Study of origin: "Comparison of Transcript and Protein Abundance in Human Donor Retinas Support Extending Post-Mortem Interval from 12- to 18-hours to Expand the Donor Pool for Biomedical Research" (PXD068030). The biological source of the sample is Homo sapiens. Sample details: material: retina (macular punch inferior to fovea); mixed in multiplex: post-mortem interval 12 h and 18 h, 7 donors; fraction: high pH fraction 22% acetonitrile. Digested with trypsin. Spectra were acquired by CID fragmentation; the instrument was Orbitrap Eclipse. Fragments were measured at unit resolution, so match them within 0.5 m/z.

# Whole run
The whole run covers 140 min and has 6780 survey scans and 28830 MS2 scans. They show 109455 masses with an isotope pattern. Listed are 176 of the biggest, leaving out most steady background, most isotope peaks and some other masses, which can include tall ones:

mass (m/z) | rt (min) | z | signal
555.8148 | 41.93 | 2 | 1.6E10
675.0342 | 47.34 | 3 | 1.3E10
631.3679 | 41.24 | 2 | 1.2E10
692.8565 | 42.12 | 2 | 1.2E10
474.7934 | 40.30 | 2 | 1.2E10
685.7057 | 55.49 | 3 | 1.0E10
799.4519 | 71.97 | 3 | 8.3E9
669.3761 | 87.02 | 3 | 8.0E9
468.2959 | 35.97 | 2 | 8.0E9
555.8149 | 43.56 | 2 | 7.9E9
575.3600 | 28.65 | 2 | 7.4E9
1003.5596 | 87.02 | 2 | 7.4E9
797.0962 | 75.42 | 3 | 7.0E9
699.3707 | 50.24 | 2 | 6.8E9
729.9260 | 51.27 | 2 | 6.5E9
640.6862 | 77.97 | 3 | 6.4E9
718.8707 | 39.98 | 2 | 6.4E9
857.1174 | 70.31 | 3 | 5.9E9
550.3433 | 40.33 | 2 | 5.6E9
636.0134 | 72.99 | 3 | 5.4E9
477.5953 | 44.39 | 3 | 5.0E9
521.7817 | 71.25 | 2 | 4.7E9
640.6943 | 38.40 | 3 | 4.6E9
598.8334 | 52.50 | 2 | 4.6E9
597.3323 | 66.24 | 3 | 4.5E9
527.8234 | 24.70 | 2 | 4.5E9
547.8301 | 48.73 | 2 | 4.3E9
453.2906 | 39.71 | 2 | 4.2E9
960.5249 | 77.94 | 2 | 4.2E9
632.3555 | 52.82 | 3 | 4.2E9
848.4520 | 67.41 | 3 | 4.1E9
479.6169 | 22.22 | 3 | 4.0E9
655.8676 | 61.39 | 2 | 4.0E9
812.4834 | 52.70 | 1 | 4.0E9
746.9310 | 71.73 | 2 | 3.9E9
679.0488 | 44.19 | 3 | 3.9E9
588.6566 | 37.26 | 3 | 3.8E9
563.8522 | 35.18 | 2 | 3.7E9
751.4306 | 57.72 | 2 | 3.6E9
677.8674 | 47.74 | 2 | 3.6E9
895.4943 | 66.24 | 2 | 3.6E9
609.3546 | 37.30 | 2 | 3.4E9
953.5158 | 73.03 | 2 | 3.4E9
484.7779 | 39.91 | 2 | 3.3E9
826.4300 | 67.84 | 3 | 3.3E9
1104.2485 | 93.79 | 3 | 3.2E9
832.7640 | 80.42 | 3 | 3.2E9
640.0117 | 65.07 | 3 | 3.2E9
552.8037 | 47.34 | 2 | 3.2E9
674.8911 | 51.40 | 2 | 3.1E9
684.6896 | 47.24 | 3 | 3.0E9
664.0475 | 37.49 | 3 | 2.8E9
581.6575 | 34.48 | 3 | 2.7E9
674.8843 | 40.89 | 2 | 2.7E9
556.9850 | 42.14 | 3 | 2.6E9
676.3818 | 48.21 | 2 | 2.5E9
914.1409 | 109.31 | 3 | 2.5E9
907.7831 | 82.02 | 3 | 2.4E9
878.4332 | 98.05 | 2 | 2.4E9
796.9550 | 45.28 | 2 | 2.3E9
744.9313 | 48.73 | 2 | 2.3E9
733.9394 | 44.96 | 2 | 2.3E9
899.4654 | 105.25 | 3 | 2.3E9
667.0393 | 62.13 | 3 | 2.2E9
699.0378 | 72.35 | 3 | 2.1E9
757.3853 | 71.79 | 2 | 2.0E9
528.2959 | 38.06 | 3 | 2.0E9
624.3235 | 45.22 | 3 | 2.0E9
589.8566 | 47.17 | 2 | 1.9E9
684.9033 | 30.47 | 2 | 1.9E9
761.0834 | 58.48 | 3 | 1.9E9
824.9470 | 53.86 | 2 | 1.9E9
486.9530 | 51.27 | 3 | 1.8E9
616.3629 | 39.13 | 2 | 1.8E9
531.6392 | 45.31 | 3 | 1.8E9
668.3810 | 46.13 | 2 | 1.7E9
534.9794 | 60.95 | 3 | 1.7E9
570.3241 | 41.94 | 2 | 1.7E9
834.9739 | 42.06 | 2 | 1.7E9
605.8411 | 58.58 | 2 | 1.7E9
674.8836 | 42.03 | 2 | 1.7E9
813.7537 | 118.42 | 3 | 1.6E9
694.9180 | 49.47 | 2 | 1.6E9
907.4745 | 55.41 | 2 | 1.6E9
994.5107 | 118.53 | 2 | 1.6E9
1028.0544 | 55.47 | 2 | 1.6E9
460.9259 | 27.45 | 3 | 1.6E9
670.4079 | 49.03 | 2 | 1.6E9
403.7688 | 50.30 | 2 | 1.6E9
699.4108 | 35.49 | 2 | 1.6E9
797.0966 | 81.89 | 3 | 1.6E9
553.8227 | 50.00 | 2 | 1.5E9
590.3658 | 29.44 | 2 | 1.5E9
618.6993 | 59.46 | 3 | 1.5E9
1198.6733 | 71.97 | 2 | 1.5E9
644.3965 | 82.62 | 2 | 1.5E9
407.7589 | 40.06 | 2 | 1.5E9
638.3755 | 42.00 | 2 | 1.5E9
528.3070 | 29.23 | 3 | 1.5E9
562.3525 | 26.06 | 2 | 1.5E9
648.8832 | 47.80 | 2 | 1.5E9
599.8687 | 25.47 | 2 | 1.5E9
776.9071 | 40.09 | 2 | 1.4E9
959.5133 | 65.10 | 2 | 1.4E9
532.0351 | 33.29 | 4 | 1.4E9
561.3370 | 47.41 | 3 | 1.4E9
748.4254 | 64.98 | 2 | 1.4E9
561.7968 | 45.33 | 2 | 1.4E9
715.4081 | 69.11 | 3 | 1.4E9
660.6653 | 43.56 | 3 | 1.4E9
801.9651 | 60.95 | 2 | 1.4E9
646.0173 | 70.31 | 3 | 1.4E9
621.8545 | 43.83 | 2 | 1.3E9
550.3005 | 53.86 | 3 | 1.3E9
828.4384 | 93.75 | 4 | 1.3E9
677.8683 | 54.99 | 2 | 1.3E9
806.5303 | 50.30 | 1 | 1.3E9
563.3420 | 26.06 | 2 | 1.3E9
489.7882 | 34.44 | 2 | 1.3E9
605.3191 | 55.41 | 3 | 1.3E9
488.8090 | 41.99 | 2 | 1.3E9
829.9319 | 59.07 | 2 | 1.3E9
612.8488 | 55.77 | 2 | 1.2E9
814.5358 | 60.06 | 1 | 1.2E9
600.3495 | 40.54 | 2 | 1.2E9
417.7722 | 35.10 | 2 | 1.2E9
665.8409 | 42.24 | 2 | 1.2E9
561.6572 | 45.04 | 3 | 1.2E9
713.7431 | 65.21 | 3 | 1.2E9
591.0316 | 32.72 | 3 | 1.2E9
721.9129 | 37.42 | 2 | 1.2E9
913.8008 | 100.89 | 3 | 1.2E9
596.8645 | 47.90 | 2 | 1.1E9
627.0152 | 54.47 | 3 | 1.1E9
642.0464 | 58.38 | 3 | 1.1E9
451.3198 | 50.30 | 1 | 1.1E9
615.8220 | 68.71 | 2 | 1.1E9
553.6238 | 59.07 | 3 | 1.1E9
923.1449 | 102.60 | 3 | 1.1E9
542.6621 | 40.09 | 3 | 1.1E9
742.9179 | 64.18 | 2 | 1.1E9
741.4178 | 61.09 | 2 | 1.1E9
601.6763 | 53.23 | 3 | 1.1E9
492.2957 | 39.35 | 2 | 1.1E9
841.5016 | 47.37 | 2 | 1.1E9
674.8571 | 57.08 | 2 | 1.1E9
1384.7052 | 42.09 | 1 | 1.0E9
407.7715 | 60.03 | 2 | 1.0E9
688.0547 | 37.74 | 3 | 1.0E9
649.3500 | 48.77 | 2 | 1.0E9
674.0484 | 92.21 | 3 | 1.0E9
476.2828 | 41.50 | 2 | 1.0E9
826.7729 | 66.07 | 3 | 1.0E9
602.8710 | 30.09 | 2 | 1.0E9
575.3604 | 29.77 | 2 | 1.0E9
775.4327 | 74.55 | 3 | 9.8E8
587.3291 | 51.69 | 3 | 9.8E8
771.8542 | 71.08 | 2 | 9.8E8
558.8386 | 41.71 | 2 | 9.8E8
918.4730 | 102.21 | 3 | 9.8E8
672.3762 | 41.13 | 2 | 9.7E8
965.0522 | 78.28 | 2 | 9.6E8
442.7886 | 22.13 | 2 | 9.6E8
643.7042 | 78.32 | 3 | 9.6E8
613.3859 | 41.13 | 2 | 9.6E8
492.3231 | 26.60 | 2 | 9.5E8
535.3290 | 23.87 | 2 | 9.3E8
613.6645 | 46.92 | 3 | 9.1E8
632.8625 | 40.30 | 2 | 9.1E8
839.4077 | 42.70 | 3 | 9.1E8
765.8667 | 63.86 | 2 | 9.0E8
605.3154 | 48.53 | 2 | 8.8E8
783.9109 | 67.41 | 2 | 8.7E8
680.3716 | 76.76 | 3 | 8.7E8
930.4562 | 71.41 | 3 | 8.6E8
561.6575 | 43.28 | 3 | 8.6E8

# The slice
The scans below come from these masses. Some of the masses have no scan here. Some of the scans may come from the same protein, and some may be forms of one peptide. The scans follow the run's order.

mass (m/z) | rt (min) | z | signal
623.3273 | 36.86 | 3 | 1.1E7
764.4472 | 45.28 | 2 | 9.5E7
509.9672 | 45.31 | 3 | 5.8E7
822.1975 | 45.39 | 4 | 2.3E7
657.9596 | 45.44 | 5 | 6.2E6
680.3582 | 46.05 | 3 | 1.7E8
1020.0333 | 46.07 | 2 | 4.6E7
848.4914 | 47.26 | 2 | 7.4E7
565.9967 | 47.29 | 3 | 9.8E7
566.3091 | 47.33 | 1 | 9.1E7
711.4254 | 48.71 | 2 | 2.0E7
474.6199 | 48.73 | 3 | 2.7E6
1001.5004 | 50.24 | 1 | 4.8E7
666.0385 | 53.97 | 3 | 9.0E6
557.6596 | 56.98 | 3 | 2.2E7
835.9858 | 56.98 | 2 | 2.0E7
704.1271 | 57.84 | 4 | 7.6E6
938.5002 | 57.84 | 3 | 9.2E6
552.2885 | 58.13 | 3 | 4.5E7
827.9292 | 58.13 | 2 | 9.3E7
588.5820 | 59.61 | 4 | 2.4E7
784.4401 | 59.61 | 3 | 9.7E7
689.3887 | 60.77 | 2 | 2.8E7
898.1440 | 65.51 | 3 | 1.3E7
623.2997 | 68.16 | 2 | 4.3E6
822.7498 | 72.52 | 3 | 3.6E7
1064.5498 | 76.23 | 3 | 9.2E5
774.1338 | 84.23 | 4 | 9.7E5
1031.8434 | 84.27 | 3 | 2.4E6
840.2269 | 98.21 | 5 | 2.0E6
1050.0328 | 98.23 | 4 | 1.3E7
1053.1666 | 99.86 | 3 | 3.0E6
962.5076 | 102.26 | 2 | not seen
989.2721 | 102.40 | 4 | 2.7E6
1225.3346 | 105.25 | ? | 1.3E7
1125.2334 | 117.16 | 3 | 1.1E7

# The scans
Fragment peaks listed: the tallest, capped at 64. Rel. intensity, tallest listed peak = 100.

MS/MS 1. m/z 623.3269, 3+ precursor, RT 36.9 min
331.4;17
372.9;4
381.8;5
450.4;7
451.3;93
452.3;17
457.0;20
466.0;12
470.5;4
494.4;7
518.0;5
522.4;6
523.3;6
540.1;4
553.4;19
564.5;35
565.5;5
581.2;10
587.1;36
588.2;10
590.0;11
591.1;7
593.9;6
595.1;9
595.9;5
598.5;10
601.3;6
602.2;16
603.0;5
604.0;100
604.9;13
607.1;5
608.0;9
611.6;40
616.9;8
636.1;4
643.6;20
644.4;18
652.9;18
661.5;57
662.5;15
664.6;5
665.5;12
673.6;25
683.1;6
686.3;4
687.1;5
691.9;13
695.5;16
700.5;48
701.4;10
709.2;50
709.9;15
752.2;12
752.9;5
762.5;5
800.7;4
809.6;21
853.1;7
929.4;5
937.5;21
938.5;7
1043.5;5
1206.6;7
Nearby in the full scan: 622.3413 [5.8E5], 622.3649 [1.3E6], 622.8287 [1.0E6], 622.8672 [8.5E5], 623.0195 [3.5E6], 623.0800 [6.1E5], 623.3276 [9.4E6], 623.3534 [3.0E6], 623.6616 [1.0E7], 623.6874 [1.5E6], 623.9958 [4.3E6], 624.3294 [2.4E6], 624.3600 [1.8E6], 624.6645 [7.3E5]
Annotated peaks: y1 = 451.3; y2 = 564.5; y3 = 665.5; y5++ = 470.5; y8++ = 616.9; y9++ = 673.6; y10++ = 709.2; y12++ = 809.6; y13++ = 853.1; b9 = 929.4; b10 = 1043.5; b10++ = 522.4; b11++ = 602.2; b12++ = 652.9; y8-H2O++ = 608.0; y2 iso1 = 565.5
Candidate sequences:
1) YSNSALGHVNC(cam)TIK(tmtpro) (near certain, 99%)
From: Reticulon-4 (RTN4, Q9NQC3)

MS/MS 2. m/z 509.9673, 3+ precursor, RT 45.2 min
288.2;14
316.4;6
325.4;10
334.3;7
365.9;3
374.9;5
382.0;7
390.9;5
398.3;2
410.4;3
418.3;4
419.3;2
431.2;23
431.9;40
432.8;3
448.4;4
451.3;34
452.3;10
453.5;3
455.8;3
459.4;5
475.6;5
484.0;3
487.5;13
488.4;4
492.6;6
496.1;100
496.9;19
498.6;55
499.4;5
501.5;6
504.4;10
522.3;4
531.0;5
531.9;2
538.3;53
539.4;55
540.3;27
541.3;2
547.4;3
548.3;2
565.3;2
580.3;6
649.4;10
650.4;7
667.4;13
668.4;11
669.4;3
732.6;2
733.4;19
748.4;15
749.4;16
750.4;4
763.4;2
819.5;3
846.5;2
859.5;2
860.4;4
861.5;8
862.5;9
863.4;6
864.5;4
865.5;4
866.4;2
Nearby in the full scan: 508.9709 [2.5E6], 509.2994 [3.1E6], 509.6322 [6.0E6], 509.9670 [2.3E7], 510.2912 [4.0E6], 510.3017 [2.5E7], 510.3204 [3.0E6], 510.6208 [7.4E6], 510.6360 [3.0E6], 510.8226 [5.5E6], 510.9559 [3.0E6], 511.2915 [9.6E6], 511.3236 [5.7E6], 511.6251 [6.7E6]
Annotated peaks: y1 = 451.3; y2 = 538.3; y3 = 667.4; b1 = 418.3; b4 = 748.4; b5 = 861.5; b5++ = 431.2; b6++ = 496.1; b7++ = 539.4; y3-H2O = 649.4; y1 iso1 = 452.3
Candidate sequences:
1) (tmtpro)-IESNLESK(tmtpro) (near certain, 99%)
From: Reticulon-4 (RTN4, Q9NQC3)

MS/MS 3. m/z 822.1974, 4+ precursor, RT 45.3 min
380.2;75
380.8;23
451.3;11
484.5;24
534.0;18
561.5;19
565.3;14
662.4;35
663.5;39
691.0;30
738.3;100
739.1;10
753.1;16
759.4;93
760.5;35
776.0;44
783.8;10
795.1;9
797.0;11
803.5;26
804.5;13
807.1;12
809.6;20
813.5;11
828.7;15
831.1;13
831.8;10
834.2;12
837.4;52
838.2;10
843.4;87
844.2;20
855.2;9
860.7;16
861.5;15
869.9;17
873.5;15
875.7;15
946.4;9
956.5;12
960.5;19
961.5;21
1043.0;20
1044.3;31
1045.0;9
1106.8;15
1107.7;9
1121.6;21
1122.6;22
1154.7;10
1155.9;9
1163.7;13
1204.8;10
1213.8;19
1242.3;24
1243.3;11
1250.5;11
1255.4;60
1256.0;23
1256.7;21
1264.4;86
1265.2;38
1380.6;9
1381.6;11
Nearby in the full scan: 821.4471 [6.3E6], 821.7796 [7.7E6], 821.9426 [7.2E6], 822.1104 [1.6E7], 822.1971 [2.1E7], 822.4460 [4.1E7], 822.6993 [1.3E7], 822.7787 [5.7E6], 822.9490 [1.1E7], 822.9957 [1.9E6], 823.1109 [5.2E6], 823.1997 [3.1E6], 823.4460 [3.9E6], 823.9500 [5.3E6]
Annotated peaks: y1 = 451.3; y2 = 565.3; y3 = 662.4; y4 = 759.4; y4++ = 380.2; y5 = 860.7; y6 = 961.5; y13++ = 803.5; y19++ = 1122.6; b19++ = 1106.8; b19+++ = 738.3; b20+++ = 776.0; b21++ = 1213.8; b21+++ = 809.6; b22++ = 1264.4; b21-H2O++ = 1204.8; b22-H2O++ = 1255.4; b22+++ or y5-NH3 = 843.4; y4 iso1 = 760.5
Candidate sequences:
1) (tmtpro)-DGIARPEEGRPVVSGTGNDITTPPNK(tmtpro) (very likely, 90%)
From: Isoform 3 of Microtubule-associated protein 4 (MAP4, P27816-3)

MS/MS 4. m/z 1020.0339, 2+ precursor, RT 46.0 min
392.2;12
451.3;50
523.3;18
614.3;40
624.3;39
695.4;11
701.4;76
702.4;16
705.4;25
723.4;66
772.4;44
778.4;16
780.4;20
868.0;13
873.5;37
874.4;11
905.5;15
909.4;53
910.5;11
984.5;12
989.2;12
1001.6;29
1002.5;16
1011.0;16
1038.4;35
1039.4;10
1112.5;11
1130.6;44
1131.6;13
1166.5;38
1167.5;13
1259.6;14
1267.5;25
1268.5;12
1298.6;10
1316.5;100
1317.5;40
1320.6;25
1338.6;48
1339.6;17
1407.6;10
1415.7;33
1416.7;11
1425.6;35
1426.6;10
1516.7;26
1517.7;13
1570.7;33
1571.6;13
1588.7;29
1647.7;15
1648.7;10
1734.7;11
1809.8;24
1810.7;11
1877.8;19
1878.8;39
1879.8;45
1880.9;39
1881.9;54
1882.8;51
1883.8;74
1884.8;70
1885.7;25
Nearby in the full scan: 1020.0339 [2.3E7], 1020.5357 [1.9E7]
Annotated peaks: y1 = 451.3; y2 = 614.3; y3 = 701.4; y4 = 772.4; y5 = 873.5; y6 = 1001.6; y7 = 1130.6; y8 = 1259.6; y9 = 1316.5; y10 = 1415.7; y11 = 1516.7; y12 = 1647.7; b1 = 392.2; b2 = 523.3; b3 = 624.3; b4 = 723.4; b5 = 780.4; b6 = 909.4; b7 = 1038.4; b8 = 1166.5; b9 = 1267.5; b10 = 1338.6; b11 = 1425.6; b12 = 1588.7; y6-NH3 = 984.5; y7-H2O = 1112.5; y9-H2O = 1298.6; b4-H2O = 705.4; b10-H2O = 1320.6; b11-H2O = 1407.6; b12-H2O = 1570.7; a4 = 695.4; parent-H2O++ = 1011.0; y3 iso1 = 702.4; y5 iso1 = 874.4; b6 iso1 = 910.5; y6 iso1 = 1002.5; b7 iso1 = 1039.4; y7 iso1 = 1131.6; b8 iso1 = 1167.5; b9 iso1 = 1268.5; y9 iso1 = 1317.5; b10 iso1 = 1339.6; y10 iso1 = 1416.7; b11 iso1 = 1426.6; y11 iso1 = 1517.7; y12 iso1 = 1648.7
Candidate sequences:
1) (tmtpro)-SMTVGEEQTASYK(tmtpro) (near certain, 99%)
From: Isoform 3 of Microtubule-associated protein 4 (MAP4, P27816-3)

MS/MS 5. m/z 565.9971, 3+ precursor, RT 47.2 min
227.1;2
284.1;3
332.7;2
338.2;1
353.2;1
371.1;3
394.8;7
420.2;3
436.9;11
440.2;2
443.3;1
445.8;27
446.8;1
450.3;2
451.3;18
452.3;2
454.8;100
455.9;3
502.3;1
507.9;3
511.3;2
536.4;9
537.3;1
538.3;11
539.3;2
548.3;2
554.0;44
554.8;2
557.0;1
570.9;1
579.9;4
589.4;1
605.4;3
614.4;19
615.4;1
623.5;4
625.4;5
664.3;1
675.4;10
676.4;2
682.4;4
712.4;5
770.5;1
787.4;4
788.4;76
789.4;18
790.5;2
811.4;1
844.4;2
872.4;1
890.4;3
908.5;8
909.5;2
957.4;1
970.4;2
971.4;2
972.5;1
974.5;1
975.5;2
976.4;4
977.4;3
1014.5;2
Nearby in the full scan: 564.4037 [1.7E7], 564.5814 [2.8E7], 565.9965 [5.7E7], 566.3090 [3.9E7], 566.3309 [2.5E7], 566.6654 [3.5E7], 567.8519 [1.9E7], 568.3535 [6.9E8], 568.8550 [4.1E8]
Annotated peaks: y1 = 451.3; y2 = 538.3; y3 = 625.4; y4 = 682.4; y6 = 908.5; y6++ = 454.8; y7++ = 511.3; b3 = 675.4; b4 = 788.4; b6++ = 507.9; b7++ = 536.4; b8++ = 579.9; b9++ = 623.5; y6-H2O++ = 445.8; b9-H2O++ = 614.4; y1 iso1 = 452.3; y2 iso1 = 539.3; b3 iso1 = 676.4; b4 iso1 = 789.4; y6 iso1 = 909.5
Candidate sequences:
1) (tmtpro)-LEQIPEGSSK(tmtpro) (near certain, 99%)
From: Isoform 3 of Microtubule-associated protein 4 (MAP4, P27816-3)

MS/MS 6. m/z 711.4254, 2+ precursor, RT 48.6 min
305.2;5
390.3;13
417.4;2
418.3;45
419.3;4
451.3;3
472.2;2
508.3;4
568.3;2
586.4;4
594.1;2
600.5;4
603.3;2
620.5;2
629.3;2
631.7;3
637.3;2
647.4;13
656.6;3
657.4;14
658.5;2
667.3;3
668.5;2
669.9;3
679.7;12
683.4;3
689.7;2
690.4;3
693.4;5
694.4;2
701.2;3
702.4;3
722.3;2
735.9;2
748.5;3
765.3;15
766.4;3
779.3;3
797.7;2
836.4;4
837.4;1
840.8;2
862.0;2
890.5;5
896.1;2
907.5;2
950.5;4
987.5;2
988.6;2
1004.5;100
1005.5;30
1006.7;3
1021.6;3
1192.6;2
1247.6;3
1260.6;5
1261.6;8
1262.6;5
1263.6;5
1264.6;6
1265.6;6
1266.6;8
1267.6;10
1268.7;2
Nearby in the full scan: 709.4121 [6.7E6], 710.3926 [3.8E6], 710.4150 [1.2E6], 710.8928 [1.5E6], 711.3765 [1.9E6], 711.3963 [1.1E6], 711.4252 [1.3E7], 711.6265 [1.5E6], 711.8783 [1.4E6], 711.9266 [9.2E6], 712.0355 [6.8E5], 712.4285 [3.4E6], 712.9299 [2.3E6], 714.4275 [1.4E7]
Annotated peaks: y4 = 472.2; y7 = 765.3; y8 = 836.4; y10 = 1004.5; b1 = 418.3; b3 = 586.4; b4 = 657.4; b7 = 950.5; b8 = 1021.6; b10 = 1247.6; a1 = 390.3; parent-H2O++ = 702.4; b1 iso1 = 419.3; b4 iso1 = 658.5; y7 iso1 = 766.4; y8 iso1 = 837.4; y10 iso1 = 1005.5
Candidate sequences:
1) (tmtpro)-LPAAPPVAPER (near certain, 99%)
From: Reticulon-4 (RTN4, Q9NQC3)

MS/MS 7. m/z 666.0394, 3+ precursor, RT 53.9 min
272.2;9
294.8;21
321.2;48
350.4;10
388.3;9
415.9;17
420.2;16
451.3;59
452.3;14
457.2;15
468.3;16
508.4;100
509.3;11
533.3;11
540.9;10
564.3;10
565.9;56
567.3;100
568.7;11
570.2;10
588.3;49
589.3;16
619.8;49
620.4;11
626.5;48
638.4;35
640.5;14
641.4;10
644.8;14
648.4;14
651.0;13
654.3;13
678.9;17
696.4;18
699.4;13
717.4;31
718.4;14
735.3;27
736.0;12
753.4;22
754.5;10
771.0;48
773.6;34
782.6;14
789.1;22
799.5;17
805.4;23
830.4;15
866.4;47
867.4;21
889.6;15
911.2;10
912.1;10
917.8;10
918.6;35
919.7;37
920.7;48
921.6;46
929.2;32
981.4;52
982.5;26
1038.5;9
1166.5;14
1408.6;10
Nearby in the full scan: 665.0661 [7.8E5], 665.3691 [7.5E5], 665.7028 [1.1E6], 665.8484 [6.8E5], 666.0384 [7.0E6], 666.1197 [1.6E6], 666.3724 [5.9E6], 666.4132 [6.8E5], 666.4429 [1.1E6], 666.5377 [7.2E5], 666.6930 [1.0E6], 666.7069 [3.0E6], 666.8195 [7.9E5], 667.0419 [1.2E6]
Annotated peaks: y1 = 451.3; y2 = 588.3; y2++ = 294.8; y3 = 717.4; y4 = 830.4; y6++ = 508.4; y7++ = 565.9; y9++ = 651.0; y11++ = 789.1; b1 = 420.2; b2 = 533.3; b3 = 696.4; b4 = 753.4; b5 = 866.4; b6 = 981.4; b7 = 1038.5; b8 = 1166.5; b9++ = 640.5; b10 = 1408.6; b11++ = 773.6; y3-H2O = 699.4; b4-H2O = 735.3; y1 iso1 = 452.3; y2 iso1 = 589.3; y3 iso1 = 718.4; b4 iso1 = 754.5; b5 iso1 = 867.4; b6 iso1 = 982.5
Candidate sequences:
1) (tmtpro)-DIYGLN(deam)GQIEHK(tmtpro) (near certain, 99%)
From: Lipid droplet-associated hydrolase (LDAH, Q9H6V9)

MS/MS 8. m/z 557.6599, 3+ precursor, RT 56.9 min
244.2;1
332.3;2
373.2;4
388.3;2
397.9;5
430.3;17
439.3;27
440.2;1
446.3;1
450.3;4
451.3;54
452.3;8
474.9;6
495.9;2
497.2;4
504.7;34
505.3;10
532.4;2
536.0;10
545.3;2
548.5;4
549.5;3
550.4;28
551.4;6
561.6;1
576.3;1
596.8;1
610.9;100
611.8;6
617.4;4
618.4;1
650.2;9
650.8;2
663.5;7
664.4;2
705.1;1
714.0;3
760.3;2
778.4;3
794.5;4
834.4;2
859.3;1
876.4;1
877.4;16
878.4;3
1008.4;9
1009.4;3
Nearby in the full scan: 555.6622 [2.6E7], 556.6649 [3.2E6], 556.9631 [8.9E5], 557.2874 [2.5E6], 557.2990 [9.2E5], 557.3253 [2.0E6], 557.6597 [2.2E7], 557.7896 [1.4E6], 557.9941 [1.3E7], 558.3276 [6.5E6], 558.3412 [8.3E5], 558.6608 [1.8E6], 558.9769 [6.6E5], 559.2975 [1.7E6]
Annotated peaks: y1 = 451.3; y2 = 550.4; y3 = 663.5; y3++ = 332.3; y4 = 794.5; y4++ = 397.9; b4 = 778.4; b5 = 877.4; b5++ = 439.3; b6 = 1008.4; b6++ = 504.7; b8++ = 610.9; b5-H2O++ = 430.3; y1 iso1 = 452.3; y2 iso1 = 551.4; y3 iso1 = 664.4; b5 iso1 = 878.4; b6 iso1 = 1009.4
Candidate sequences:
1) (tmtpro)-QDETVMLVK(tmtpro) (near certain, 99%)
From: Reticulon-4 (RTN4, Q9NQC3)

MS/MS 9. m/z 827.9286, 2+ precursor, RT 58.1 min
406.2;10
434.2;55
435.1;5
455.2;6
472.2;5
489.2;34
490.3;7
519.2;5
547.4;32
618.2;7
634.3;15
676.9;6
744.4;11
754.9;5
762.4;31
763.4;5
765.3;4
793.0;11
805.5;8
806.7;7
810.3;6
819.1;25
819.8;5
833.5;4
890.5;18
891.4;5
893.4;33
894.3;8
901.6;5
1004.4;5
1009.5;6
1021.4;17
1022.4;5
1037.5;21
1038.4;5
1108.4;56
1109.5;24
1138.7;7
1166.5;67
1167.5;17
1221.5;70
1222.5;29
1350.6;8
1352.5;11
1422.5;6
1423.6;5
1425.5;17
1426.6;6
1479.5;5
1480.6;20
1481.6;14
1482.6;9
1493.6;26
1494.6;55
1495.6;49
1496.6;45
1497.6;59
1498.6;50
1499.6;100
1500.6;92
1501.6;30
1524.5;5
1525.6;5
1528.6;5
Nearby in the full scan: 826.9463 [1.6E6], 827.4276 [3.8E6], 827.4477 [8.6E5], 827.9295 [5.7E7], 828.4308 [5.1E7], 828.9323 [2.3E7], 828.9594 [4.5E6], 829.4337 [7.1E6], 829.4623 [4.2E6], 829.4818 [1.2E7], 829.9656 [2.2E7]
Annotated peaks: y3 = 489.2; y4 = 618.2; y5 = 765.3; y7 = 893.4; y8 = 1021.4; y9 = 1108.4; y10 = 1221.5; b1 = 434.2; b2 = 547.4; b3 = 634.3; b4 = 762.4; b5 = 833.5; b6 = 890.5; b7 = 1037.5; b8 = 1166.5; b9 = 1352.5; b10 = 1480.6; y3-NH3 = 472.2; y8-NH3 = 1004.4; b4-H2O = 744.4; a1 = 406.2; a2 = 519.2; a7 = 1009.5; parent-H2O++ = 819.1; b1 iso1 = 435.1; y3 iso1 = 490.3; b4 iso1 = 763.4; b6 iso1 = 891.4; y7 iso1 = 894.3; y8 iso1 = 1022.4; b7 iso1 = 1038.4; y9 iso1 = 1109.5; b8 iso1 = 1167.5; y10 iso1 = 1222.5; b10 iso1 = 1481.6
Candidate sequences:
1) (tmtpro)-EISQAGFEWQR (near certain, 99%)
From: Isoform 3 of Microtubule-associated protein 4 (MAP4, P27816-3)

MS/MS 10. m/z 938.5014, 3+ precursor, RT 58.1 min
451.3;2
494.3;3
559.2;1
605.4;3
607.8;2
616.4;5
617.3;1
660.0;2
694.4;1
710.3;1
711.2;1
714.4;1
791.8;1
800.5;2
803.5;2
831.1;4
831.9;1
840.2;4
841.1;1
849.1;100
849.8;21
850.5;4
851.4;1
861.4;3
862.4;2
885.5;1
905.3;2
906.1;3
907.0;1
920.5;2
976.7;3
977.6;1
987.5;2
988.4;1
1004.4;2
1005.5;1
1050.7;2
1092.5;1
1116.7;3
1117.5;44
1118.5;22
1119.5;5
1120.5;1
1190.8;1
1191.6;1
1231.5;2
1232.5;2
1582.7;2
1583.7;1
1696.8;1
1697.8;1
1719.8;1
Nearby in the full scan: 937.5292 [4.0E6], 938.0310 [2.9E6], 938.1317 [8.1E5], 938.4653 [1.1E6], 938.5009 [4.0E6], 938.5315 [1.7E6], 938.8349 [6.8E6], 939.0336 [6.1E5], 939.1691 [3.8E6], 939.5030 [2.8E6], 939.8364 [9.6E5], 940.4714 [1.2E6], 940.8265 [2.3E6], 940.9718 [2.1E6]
Annotated peaks: y1 = 451.3; y3 = 605.4; y7++ = 494.3; y9 = 1231.5; y9++ = 616.4; y14++ = 849.1; b8 = 1117.5; y8-H2O = 1116.7; b8 iso1 = 1118.5; y9 iso1 = 1232.5
Candidate sequences:
1) (tmtpro)-EEPSSGLLPPPSSPM(ox)PSPTPGK(tmtpro) (very likely, 90%)
From: Isoform 3 of Microtubule-associated protein 4 (MAP4, P27816-3)

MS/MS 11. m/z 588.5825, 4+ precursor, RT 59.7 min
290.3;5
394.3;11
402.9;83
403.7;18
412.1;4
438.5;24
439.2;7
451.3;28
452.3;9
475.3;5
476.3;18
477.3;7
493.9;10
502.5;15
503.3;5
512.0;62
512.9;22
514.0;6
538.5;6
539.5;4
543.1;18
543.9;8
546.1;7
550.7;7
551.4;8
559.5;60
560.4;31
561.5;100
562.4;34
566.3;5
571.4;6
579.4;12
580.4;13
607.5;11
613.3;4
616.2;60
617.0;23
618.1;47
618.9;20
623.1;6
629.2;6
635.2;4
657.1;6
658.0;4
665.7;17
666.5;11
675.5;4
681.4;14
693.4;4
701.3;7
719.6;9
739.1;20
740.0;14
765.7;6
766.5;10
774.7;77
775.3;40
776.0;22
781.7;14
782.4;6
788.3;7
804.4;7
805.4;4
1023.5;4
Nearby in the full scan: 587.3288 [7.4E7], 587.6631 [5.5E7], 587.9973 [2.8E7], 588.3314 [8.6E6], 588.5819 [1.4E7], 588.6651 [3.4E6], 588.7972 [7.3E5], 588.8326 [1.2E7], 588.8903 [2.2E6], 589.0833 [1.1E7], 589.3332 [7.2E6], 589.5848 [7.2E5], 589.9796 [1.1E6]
Annotated peaks: y1 = 451.3; y2 = 579.4; y2++ = 290.3; y4++ = 402.9; y5++ = 438.5; y6++ = 502.5; y7++ = 559.5; y8++ = 616.2; y9++ = 665.7; b4 = 693.4; b7++ = 512.0; b8++ = 561.5; b9++ = 618.1; b11++ = 739.1; b12++ = 774.7; y1 iso1 = 452.3
Candidate sequences:
1) (tmtpro)-LSSTEEAVLNQAPQQK(tmtpro) (near certain, 99%)
From: Isoform 3 of Microtubule-associated protein 4 (MAP4, P27816-3)

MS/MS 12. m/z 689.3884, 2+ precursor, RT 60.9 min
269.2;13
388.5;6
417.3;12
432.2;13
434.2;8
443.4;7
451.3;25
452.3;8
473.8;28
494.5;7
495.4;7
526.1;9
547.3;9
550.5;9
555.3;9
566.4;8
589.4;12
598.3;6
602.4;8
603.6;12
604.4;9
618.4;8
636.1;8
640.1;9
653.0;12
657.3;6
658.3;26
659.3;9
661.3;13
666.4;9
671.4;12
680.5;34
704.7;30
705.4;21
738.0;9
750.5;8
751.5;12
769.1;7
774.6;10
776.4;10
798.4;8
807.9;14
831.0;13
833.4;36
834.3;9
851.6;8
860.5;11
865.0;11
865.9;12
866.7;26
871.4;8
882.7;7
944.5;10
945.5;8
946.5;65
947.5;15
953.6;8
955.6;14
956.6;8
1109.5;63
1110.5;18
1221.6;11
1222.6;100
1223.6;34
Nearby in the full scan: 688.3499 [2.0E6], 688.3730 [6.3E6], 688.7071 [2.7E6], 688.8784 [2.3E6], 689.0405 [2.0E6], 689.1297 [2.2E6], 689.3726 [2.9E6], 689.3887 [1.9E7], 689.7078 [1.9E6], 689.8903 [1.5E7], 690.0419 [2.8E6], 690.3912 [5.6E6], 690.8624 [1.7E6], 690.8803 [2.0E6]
Annotated peaks: y2 = 269.2; y3 = 432.2; y5 = 602.4; y9 = 944.5; b1 = 434.2; b2 = 547.3; b3 = 604.4; b4 = 705.4; b5 = 776.4; b6 = 833.4; b7 = 946.5; b8 = 1109.5; b9 = 1222.6; parent-H2O++ = 680.5; b6 iso1 = 834.3; y9 iso1 = 945.5; b7 iso1 = 947.5; b8 iso1 = 1110.5; b9 iso1 = 1223.6
Candidate sequences:
1) (tmtpro)-ELGTAGLYLH (near certain, 99%)
From: Isoform 3 of Microtubule-associated protein 4 (MAP4, P27816-3)

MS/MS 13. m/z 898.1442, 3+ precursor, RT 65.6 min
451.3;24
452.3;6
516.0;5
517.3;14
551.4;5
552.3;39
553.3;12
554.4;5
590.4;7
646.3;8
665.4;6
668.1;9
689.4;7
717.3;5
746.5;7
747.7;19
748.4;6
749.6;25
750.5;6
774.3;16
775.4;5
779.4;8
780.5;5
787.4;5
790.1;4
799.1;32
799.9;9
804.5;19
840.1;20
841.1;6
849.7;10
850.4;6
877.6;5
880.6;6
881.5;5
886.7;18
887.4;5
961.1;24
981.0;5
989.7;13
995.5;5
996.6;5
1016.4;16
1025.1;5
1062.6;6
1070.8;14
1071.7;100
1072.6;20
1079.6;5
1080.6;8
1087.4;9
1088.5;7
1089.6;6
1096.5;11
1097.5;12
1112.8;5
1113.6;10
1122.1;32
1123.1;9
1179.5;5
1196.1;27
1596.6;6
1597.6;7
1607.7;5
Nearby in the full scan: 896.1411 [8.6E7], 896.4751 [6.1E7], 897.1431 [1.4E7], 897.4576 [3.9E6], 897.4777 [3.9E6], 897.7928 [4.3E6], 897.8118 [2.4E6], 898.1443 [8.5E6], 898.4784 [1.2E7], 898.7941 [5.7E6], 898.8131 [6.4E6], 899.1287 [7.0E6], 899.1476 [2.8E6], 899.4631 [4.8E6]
Annotated peaks: y1 = 451.3; y2 = 552.3; y3 = 665.4; y6 = 995.5; y7 = 1096.5; b2 = 517.3; b5 = 787.4; b7 = 989.7; b10++ = 668.1; b11++ = 749.6; b12 = 1596.6; b12++ = 799.1; b13++ = 849.7; b17++ = 1070.8; b12-H2O++ = 790.1; y1 iso1 = 452.3; y2 iso1 = 553.3; b12 iso1 = 1597.6
Candidate sequences:
1) (tmtpro)-LVAAQDSETDYVTTDNLTK(tmtpro) (near certain, 99%)
From: Reticulon-4 (RTN4, Q9NQC3)

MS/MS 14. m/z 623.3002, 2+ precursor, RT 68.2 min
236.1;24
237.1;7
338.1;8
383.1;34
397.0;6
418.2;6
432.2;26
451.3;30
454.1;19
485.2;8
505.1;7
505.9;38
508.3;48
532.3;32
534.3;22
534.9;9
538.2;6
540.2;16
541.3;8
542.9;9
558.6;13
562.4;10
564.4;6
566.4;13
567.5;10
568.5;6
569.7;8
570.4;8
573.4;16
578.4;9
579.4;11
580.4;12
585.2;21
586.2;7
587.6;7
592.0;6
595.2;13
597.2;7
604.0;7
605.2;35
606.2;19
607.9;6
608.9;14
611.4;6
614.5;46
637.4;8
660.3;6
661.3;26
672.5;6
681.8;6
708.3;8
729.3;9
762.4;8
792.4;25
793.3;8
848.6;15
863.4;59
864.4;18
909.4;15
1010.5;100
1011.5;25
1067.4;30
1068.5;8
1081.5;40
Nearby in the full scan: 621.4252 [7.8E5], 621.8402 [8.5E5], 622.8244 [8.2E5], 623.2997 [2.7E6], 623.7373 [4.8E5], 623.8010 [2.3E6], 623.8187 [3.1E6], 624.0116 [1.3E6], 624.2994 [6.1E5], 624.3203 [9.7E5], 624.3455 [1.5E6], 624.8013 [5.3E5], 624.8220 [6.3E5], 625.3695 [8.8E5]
Annotated peaks: y2 = 236.1; y3 = 383.1; y4 = 454.1; y5 = 585.2; b3 = 562.4; b4 = 661.3; b5 = 792.4; b6 = 863.4; b7 = 1010.5; b8 = 1067.4; a3 = 534.3; parent-H2O++ = 614.5; y5 iso1 = 586.2; b5 iso1 = 793.3; b6 iso1 = 864.4; b7 iso1 = 1011.5; b8 iso1 = 1068.5
Candidate sequences:
1) (tmtpro)-DAAVMAFGC(cam) (near certain, 99%)
From: Importin subunit beta-1 (KPNB1, Q14974)

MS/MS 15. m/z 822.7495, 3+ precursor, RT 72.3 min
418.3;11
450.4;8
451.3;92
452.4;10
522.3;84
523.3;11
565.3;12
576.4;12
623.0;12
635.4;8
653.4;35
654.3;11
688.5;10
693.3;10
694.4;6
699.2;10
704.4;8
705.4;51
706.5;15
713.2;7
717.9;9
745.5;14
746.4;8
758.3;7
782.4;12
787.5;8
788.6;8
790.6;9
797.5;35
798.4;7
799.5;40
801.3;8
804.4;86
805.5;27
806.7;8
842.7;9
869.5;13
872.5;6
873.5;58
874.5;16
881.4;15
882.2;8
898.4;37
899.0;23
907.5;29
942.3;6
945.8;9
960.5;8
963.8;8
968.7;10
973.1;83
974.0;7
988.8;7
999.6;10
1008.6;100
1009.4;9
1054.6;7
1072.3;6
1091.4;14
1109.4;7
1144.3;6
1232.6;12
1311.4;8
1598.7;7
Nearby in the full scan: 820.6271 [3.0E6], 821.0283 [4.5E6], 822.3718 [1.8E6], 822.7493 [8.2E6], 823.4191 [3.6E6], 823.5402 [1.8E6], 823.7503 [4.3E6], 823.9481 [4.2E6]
Annotated peaks: y1 = 451.3; y2 = 522.3; y3 = 653.4; y4 = 782.4; y5 = 869.5; y11++ = 797.5; y13++ = 881.4; y14++ = 945.8; b1 = 418.3; b3 = 576.4; b4 = 705.4; b6 = 873.5; b9 = 1232.6; b11++ = 717.9; b12++ = 799.5; b13++ = 842.7; b14++ = 907.5; b15++ = 973.1; b16++ = 1008.6; y3-H2O = 635.4; y11-H2O++ = 788.6; y13-H2O++ = 872.5; b12-H2O++ = 790.6; b14-H2O++ = 898.4; b16-H2O++ = 999.6; y1 iso1 = 452.4; y2 iso1 = 523.3; y3 iso1 = 654.3; b4 iso1 = 706.5; b6 iso1 = 874.5
Candidate sequences:
1) (tmtpro)-LSAEPAPDFSDYSEMAK(tmtpro) (near certain, 99%)
From: Reticulon-4 (RTN4, Q9NQC3)

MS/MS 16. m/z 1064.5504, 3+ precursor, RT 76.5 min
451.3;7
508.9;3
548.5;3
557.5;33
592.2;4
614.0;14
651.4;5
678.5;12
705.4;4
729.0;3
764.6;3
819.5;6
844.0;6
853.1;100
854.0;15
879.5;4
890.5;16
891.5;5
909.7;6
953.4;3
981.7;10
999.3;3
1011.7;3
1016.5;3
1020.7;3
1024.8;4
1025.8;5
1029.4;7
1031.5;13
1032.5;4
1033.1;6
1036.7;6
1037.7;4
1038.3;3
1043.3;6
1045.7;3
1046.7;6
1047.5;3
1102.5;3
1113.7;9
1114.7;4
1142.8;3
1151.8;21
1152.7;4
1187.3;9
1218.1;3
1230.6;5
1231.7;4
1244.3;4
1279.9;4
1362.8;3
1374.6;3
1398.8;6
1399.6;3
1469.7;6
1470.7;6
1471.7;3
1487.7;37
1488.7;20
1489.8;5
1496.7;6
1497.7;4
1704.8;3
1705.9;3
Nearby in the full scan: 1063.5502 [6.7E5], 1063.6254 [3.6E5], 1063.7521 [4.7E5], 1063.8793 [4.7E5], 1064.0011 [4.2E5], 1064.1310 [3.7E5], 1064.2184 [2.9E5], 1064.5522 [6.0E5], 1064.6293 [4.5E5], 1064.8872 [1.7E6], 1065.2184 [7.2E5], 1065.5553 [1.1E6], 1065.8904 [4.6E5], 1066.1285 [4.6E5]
Annotated peaks: y1 = 451.3; y3 = 651.4; y4 = 764.6; y5 = 879.5; y6 = 1016.5; y6++ = 508.9; y7 = 1113.7; y7++ = 557.5; y8++ = 614.0; y12++ = 853.1; y15++ = 981.7; y17++ = 1045.7; y19++ = 1151.8; y20++ = 1187.3; y21++ = 1244.3; y22++ = 1279.9; b4 = 705.4; b5 = 819.5; b6 = 890.5; b8 = 1102.5; b10 = 1230.6; b12 = 1374.6; b13 = 1487.7; b13-H2O = 1469.7; y9++ or y16+++ = 678.5; b18-H2O++ or b18-NH3++ = 1031.5; b6 iso1 = 891.5; y7 iso1 = 1114.7; b10 iso1 = 1231.7; b13 iso1 = 1488.7
Candidate sequences:
1) (tmtpro)-SEIANAPDGAGSLPC(triox)TELPHDLSLK(tmtpro) (very likely, 85%)
From: Reticulon-4 (RTN4, Q9NQC3)

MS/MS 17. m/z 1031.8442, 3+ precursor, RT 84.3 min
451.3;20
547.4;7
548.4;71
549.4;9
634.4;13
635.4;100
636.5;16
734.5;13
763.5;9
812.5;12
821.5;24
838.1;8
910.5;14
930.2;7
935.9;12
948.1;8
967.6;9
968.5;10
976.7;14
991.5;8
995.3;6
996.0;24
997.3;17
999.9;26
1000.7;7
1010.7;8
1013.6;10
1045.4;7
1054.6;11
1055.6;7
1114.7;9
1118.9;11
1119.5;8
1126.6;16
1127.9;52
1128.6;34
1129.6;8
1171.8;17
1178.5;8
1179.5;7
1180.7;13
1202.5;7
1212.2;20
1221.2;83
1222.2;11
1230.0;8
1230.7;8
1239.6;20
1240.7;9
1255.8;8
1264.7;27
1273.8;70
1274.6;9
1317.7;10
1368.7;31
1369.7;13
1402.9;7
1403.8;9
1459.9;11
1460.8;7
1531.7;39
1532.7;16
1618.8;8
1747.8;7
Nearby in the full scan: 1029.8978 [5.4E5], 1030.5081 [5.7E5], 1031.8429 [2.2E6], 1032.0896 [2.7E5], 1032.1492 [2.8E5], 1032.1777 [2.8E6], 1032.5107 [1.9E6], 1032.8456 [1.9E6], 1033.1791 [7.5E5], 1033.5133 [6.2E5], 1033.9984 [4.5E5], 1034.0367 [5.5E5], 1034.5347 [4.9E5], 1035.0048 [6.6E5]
Annotated peaks: y1 = 451.3; y2 = 548.4; y3 = 635.4; y4 = 734.5; y5 = 821.5; y6 = 968.5; y19++ = 1230.7; b3 = 634.4; b4 = 763.5; b5 = 910.5; b7 = 1126.6; b8 = 1239.6; b9 = 1368.7; b10 = 1531.7; b11 = 1618.8; b12 = 1747.8; b13++ = 948.1; b14++ = 976.7; b18++ = 1180.7; b19++ = 1230.0; b20++ = 1273.8; b14-H2O++ = 967.6; b16-H2O++ = 1054.6; b17-H2O++ = 1127.9; b18-H2O++ = 1171.8; b19-H2O++ = 1221.2; b20-H2O++ = 1264.7; y2 iso1 = 549.4; y3 iso1 = 636.5; b8 iso1 = 1240.7; b9 iso1 = 1369.7; b10 iso1 = 1532.7
Candidate sequences:
1) (tmtpro)-DLTEFSELEYSEM(ox)GSSFSVSPK(tmtpro) (near certain, 99%)
From: Reticulon-4 (RTN4, Q9NQC3)

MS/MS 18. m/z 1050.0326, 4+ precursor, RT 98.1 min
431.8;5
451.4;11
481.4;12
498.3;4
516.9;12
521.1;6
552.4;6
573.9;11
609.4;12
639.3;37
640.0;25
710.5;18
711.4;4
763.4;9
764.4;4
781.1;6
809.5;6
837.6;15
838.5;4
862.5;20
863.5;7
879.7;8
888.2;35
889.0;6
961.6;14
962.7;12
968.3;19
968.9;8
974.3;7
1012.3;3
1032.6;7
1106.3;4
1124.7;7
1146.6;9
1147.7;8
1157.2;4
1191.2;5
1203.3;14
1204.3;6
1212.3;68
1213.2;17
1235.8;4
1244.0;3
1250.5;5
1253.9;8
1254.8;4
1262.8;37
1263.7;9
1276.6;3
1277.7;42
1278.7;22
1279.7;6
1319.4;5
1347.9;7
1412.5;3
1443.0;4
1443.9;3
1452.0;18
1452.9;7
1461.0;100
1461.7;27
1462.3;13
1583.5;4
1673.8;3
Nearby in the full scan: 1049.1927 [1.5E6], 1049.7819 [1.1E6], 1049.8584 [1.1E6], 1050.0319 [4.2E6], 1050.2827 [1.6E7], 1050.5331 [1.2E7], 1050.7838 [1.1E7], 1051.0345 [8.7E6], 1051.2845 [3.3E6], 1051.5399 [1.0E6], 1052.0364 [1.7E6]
Annotated peaks: y1 = 451.4; y2 = 552.4; y3 = 609.4; y4 = 710.5; y5 = 809.5; y17++ = 1106.3; y19++ = 1212.3; y20++ = 1262.8; y21++ = 1319.4; y22++ = 1347.9; y23++ = 1412.5; y24++ = 1461.0; y26++ = 1583.5; b4 = 763.4; b5 = 862.5; b6 = 961.6; b6++ = 481.4; b7 = 1032.6; b7++ = 516.9; b8 = 1146.6; b8++ = 573.9; b9 = 1277.7; b9++ = 639.3; b13 = 1673.8; b13++ = 837.6; b14++ = 888.2; y19-H2O++ = 1203.3; b24++ or y24-H2O++ = 1452.0; y4 iso1 = 711.4; b4 iso1 = 764.4; b5 iso1 = 863.5; b9 iso1 = 1278.7
Candidate sequences:
1) (tmtpro)-VTEEVVANMPEGLTPDLVQEAC(cam)ESELNEVTGTK(tmtpro) (near certain, 99%)
From: Reticulon-4 (RTN4, Q9NQC3)

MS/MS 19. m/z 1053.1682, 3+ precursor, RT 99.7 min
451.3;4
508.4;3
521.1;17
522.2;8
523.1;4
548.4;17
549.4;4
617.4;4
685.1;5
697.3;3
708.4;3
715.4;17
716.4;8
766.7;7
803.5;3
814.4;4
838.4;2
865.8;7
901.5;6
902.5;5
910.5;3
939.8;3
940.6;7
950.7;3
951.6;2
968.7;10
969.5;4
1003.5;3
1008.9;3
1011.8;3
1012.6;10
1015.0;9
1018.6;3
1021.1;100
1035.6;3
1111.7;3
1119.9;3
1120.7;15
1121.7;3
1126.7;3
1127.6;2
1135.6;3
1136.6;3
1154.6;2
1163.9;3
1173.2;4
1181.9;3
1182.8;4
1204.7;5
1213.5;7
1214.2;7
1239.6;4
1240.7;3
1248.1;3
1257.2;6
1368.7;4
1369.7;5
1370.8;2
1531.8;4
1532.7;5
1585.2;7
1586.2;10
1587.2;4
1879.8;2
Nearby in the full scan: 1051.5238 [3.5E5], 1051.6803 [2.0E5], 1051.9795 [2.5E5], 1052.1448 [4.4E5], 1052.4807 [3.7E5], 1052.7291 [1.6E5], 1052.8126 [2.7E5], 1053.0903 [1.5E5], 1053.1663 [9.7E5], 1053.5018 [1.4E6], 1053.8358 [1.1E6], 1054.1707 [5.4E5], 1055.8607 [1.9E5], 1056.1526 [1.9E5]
Compared with scan 17, the neutral mass is about 63.97 Da heavier. The peaks in common include that scan's b5, b7, b8, b9, b10, y1 and y2.
Annotated peaks: y1 = 451.3; y2 = 548.4; y3 = 715.4; y4 = 814.4; y5 = 901.5; y7 = 1135.6; y21++ = 1369.7; b5 = 910.5; b7 = 1126.7; b8 = 1239.6; b9 = 1368.7; b10 = 1531.8; b14++ = 968.7; y3-H3PO4 = 617.4; y3-H2O = 697.3; y5-H3PO4 = 803.5; y6-H3PO4 = 950.7; y2 iso1 = 549.4; y6-H3PO4 iso1 = 951.6; b7 iso1 = 1127.6; y7 iso1 = 1136.6; b8 iso1 = 1240.7; b10 iso1 = 1532.7
Candidate sequences:
1) (tmtpro)-DLTEFSELEYSEMGSSFSVS(ph)PK(tmtpro) (near certain, 99%)
From: Reticulon-4 (RTN4, Q9NQC3)

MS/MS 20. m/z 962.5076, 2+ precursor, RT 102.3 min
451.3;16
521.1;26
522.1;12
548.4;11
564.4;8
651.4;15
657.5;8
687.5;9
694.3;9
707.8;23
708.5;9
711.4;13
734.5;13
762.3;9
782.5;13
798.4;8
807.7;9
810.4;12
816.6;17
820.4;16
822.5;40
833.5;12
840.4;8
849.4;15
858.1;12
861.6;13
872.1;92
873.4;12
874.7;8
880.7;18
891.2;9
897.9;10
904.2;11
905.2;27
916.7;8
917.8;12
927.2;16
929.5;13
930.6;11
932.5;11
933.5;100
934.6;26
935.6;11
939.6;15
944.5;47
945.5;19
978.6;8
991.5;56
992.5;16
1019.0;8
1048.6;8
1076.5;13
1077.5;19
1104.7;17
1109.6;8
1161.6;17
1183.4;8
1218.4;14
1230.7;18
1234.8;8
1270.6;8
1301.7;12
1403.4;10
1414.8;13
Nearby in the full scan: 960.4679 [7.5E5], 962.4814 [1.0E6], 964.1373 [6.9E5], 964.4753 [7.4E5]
Annotated peaks: y6 = 694.3; y9 = 991.5; y10 = 1104.7; b4 = 820.4; b5 = 933.5; b8 = 1230.7; b9 = 1301.7; b10 = 1414.8; b5 iso1 = 934.6; y9 iso1 = 992.5
Candidate sequences:
1) (tmtpro)-IC(cam)ELLPEAAINDVY (very likely, 90%)
From: Importin subunit beta-1 (KPNB1, Q14974)

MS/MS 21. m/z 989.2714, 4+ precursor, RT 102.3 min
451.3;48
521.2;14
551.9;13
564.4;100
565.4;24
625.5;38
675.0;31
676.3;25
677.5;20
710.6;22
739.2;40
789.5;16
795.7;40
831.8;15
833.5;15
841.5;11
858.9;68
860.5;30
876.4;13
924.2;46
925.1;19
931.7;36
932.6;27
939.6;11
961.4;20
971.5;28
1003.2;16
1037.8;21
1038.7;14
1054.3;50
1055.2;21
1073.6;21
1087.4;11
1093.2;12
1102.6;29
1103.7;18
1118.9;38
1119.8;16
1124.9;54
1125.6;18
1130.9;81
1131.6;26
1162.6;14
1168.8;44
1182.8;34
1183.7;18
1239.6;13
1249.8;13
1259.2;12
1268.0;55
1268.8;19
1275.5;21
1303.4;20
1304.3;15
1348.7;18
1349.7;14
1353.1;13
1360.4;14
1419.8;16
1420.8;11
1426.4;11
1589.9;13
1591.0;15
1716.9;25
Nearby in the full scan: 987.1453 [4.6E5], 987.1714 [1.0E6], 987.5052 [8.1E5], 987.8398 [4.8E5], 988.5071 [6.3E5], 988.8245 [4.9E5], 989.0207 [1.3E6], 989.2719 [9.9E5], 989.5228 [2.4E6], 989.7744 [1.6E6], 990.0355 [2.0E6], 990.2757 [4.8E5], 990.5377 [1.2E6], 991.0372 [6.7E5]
Annotated peaks: y1 = 451.3; y2 = 564.4; y12++ = 831.8; y14++ = 931.7; y17++ = 1054.3; y18++ = 1118.9; y19++ = 1182.8; y20++ = 1239.6; y21++ = 1268.0; y22++ = 1303.4; y23++ = 1353.1; y24++ = 1426.4; b6 = 833.5; b9 = 1102.6; b10 = 1249.8; b10++ = 625.5; b11 = 1348.7; b12 = 1419.8; b12++ = 710.6; b14 = 1589.9; b14++ = 795.7; b16++ = 924.2; b18++ = 1003.2; b23++ = 1275.5; b25++ = 1360.4; b8-H2O = 971.5; b19-H2O++ = 1037.8; y2 iso1 = 565.4; b9 iso1 = 1103.7; b11 iso1 = 1349.7; b12 iso1 = 1420.8; b14 iso1 = 1591.0
Candidate sequences:
1) (tmtpro)-LAGGN(deam)DVGIFVAGIQEGTSAEQEGLQEGDQILK(tmtpro) with an M+1 precursor (likely, 80%)
2) (tmtpro)-LAGGN(deam)DVGIFVAGIQEGTSAEQ(deam)EGLQEGDQILK(tmtpro) (long shot, 5%)
From: Tight junction protein 2 (TJP2, Q9UDY2)

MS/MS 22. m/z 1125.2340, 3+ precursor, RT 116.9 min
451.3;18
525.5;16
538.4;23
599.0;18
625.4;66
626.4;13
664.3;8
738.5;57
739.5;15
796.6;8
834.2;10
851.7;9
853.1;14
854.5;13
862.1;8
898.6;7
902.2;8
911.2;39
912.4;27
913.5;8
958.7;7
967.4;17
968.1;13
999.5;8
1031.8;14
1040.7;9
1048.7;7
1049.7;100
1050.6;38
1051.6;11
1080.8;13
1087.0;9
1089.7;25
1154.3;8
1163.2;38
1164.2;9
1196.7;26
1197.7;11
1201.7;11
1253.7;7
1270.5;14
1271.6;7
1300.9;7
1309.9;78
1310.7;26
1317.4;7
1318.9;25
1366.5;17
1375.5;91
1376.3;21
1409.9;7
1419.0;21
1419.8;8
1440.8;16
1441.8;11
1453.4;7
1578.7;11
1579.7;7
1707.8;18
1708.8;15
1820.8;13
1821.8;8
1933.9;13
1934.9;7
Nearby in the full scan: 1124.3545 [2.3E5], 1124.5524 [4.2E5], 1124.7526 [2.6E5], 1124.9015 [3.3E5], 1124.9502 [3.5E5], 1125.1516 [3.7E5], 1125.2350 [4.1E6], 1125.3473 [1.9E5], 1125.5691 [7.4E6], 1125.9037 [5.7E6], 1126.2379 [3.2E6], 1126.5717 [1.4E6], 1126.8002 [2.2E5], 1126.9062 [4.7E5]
Annotated peaks: y1 = 451.3; y2 = 538.4; y3 = 625.4; y4 = 738.5; y5 = 851.7; y7 = 1049.7; y7++ = 525.5; y8 = 1196.7; y8++ = 599.0; y10 = 1440.8; y12++ = 834.2; y13++ = 898.6; y16++ = 1087.0; b3 = 664.3; b6 = 999.5; b8 = 1201.7; b11 = 1578.7; b12 = 1707.8; b12++ = 854.5; b13 = 1820.8; b13++ = 911.2; b14 = 1933.9; b14++ = 967.4; b16++ = 1089.7; b17++ = 1163.2; b20++ = 1318.9; b21++ = 1375.5; b22++ = 1419.0; b9-H3PO4 = 1270.5; b13-H3PO4++ = 862.1; b13-H2O++ = 902.2; b14-H2O++ = 958.7; b16-H3PO4++ = 1040.7; b17-H2O++ = 1154.3; b20-H2O++ = 1309.9; b22-H2O++ = 1409.9; b23-H2O++ = 1453.4; y3 iso1 = 626.4; y4 iso1 = 739.5; y7 iso1 = 1050.6; y8 iso1 = 1197.7; b9-H3PO4 iso1 = 1271.6; y10 iso1 = 1441.8; b11 iso1 = 1579.7; b12 iso1 = 1708.8; b13 iso1 = 1821.8; b14 iso1 = 1934.9
Candidate sequences:
1) (tmtpro)-ETETFSDSS(ph)PIEIIDEFPTLISSK(tmtpro) (very likely, 90%)
2) (tmtpro)-ETETFSDS(ph)SPIEIIDEFPTLISSK(tmtpro) (long shot, 5%)
Positional isomers that this scan does not fully resolve.
From: Reticulon-4 (RTN4, Q9NQC3)

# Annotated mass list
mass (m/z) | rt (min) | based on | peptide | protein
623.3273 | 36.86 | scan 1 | YSNSALGHVNC(cam)TIK(tmtpro) | RTN4
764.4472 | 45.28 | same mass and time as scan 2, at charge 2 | (tmtpro)-IESNLESK(tmtpro) | RTN4
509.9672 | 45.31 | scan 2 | (tmtpro)-IESNLESK(tmtpro) | RTN4
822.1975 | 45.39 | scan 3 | (tmtpro)-DGIARPEEGRPVVSGTGNDITTPPNK(tmtpro) | MAP4
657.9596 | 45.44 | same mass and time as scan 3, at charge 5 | (tmtpro)-DGIARPEEGRPVVSGTGNDITTPPNK(tmtpro) | MAP4
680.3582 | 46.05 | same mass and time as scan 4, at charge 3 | (tmtpro)-SMTVGEEQTASYK(tmtpro) | MAP4
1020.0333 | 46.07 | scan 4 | (tmtpro)-SMTVGEEQTASYK(tmtpro) | MAP4
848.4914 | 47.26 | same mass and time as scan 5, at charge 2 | (tmtpro)-LEQIPEGSSK(tmtpro) | MAP4
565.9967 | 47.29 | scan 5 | (tmtpro)-LEQIPEGSSK(tmtpro) | MAP4
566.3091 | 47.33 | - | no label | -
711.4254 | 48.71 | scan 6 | (tmtpro)-LPAAPPVAPER | RTN4
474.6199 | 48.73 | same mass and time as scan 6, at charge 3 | (tmtpro)-LPAAPPVAPER | RTN4
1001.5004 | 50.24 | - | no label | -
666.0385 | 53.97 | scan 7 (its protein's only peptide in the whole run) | (tmtpro)-DIYGLN(deam)GQIEHK(tmtpro) | LDAH (rests on one peptide)
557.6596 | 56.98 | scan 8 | (tmtpro)-QDETVMLVK(tmtpro) | RTN4
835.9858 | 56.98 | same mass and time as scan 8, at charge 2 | (tmtpro)-QDETVMLVK(tmtpro) | RTN4
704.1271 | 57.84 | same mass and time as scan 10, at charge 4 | (tmtpro)-EEPSSGLLPPPSSPM(ox)PSPTPGK(tmtpro) | MAP4
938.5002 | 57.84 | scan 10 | (tmtpro)-EEPSSGLLPPPSSPM(ox)PSPTPGK(tmtpro) | MAP4
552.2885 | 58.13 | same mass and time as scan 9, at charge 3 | (tmtpro)-EISQAGFEWQR | MAP4
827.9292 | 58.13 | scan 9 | (tmtpro)-EISQAGFEWQR | MAP4
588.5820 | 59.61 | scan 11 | (tmtpro)-LSSTEEAVLNQAPQQK(tmtpro) | MAP4
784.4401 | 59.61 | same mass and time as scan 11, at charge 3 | (tmtpro)-LSSTEEAVLNQAPQQK(tmtpro) | MAP4
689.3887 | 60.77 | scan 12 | (tmtpro)-ELGTAGLYLH | MAP4
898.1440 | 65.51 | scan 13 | (tmtpro)-LVAAQDSETDYVTTDNLTK(tmtpro) | RTN4
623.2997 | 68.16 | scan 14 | (tmtpro)-DAAVMAFGC(cam) | KPNB1
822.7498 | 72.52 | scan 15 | (tmtpro)-LSAEPAPDFSDYSEMAK(tmtpro) | RTN4
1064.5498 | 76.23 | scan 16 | (tmtpro)-SEIANAPDGAGSLPC(triox)TELPHDLSLK(tmtpro) | RTN4
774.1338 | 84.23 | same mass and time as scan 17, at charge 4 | (tmtpro)-DLTEFSELEYSEM(ox)GSSFSVSPK(tmtpro) | RTN4
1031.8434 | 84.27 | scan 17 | (tmtpro)-DLTEFSELEYSEM(ox)GSSFSVSPK(tmtpro) | RTN4
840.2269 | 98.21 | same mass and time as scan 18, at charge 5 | (tmtpro)-VTEEVVANMPEGLTPDLVQEAC(cam)ESELNEVTGTK(tmtpro) | RTN4
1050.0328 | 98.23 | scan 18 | (tmtpro)-VTEEVVANMPEGLTPDLVQEAC(cam)ESELNEVTGTK(tmtpro) | RTN4
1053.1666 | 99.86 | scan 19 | (tmtpro)-DLTEFSELEYSEMGSSFSVS(ph)PK(tmtpro) | RTN4
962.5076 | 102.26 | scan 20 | (tmtpro)-IC(cam)ELLPEAAINDVY | KPNB1
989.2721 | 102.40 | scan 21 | (tmtpro)-LAGGN(deam)DVGIFVAGIQEGTSAEQEGLQEGDQILK(tmtpro) with an M+1 precursor (modification uncertain) | TJP2
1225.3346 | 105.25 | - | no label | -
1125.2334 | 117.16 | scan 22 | (tmtpro)-ETETFSDSS(ph)PIEIIDEFPTLISSK(tmtpro) (site uncertain) | RTN4

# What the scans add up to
- Scans 1, 2, 6, 8, 13, 15, 16, 17, 18, 19 and 22: 10 peptides of Reticulon-4 (RTN4, Q9NQC3). These scans cover residues 94-104, 288-309, 412-419, 519-570, 707-723, 760-768, 855-878, 898-922 and 1091-1104 of its 1192 residues.
- Scans 3, 4, 5, 9, 10, 11 and 12: 7 peptides of Isoform 3 of Microtubule-associated protein 4 (MAP4, P27816-3). These scans cover residues 33-43, 279-294, 326-347, 356-368, 412-421, 424-433 and 489-514 of its 539 residues.
- Scans 14 and 20: 2 peptides of Importin subunit beta-1 (KPNB1, Q14974). These scans cover residues 384-392 and 435-448 of its 876 residues.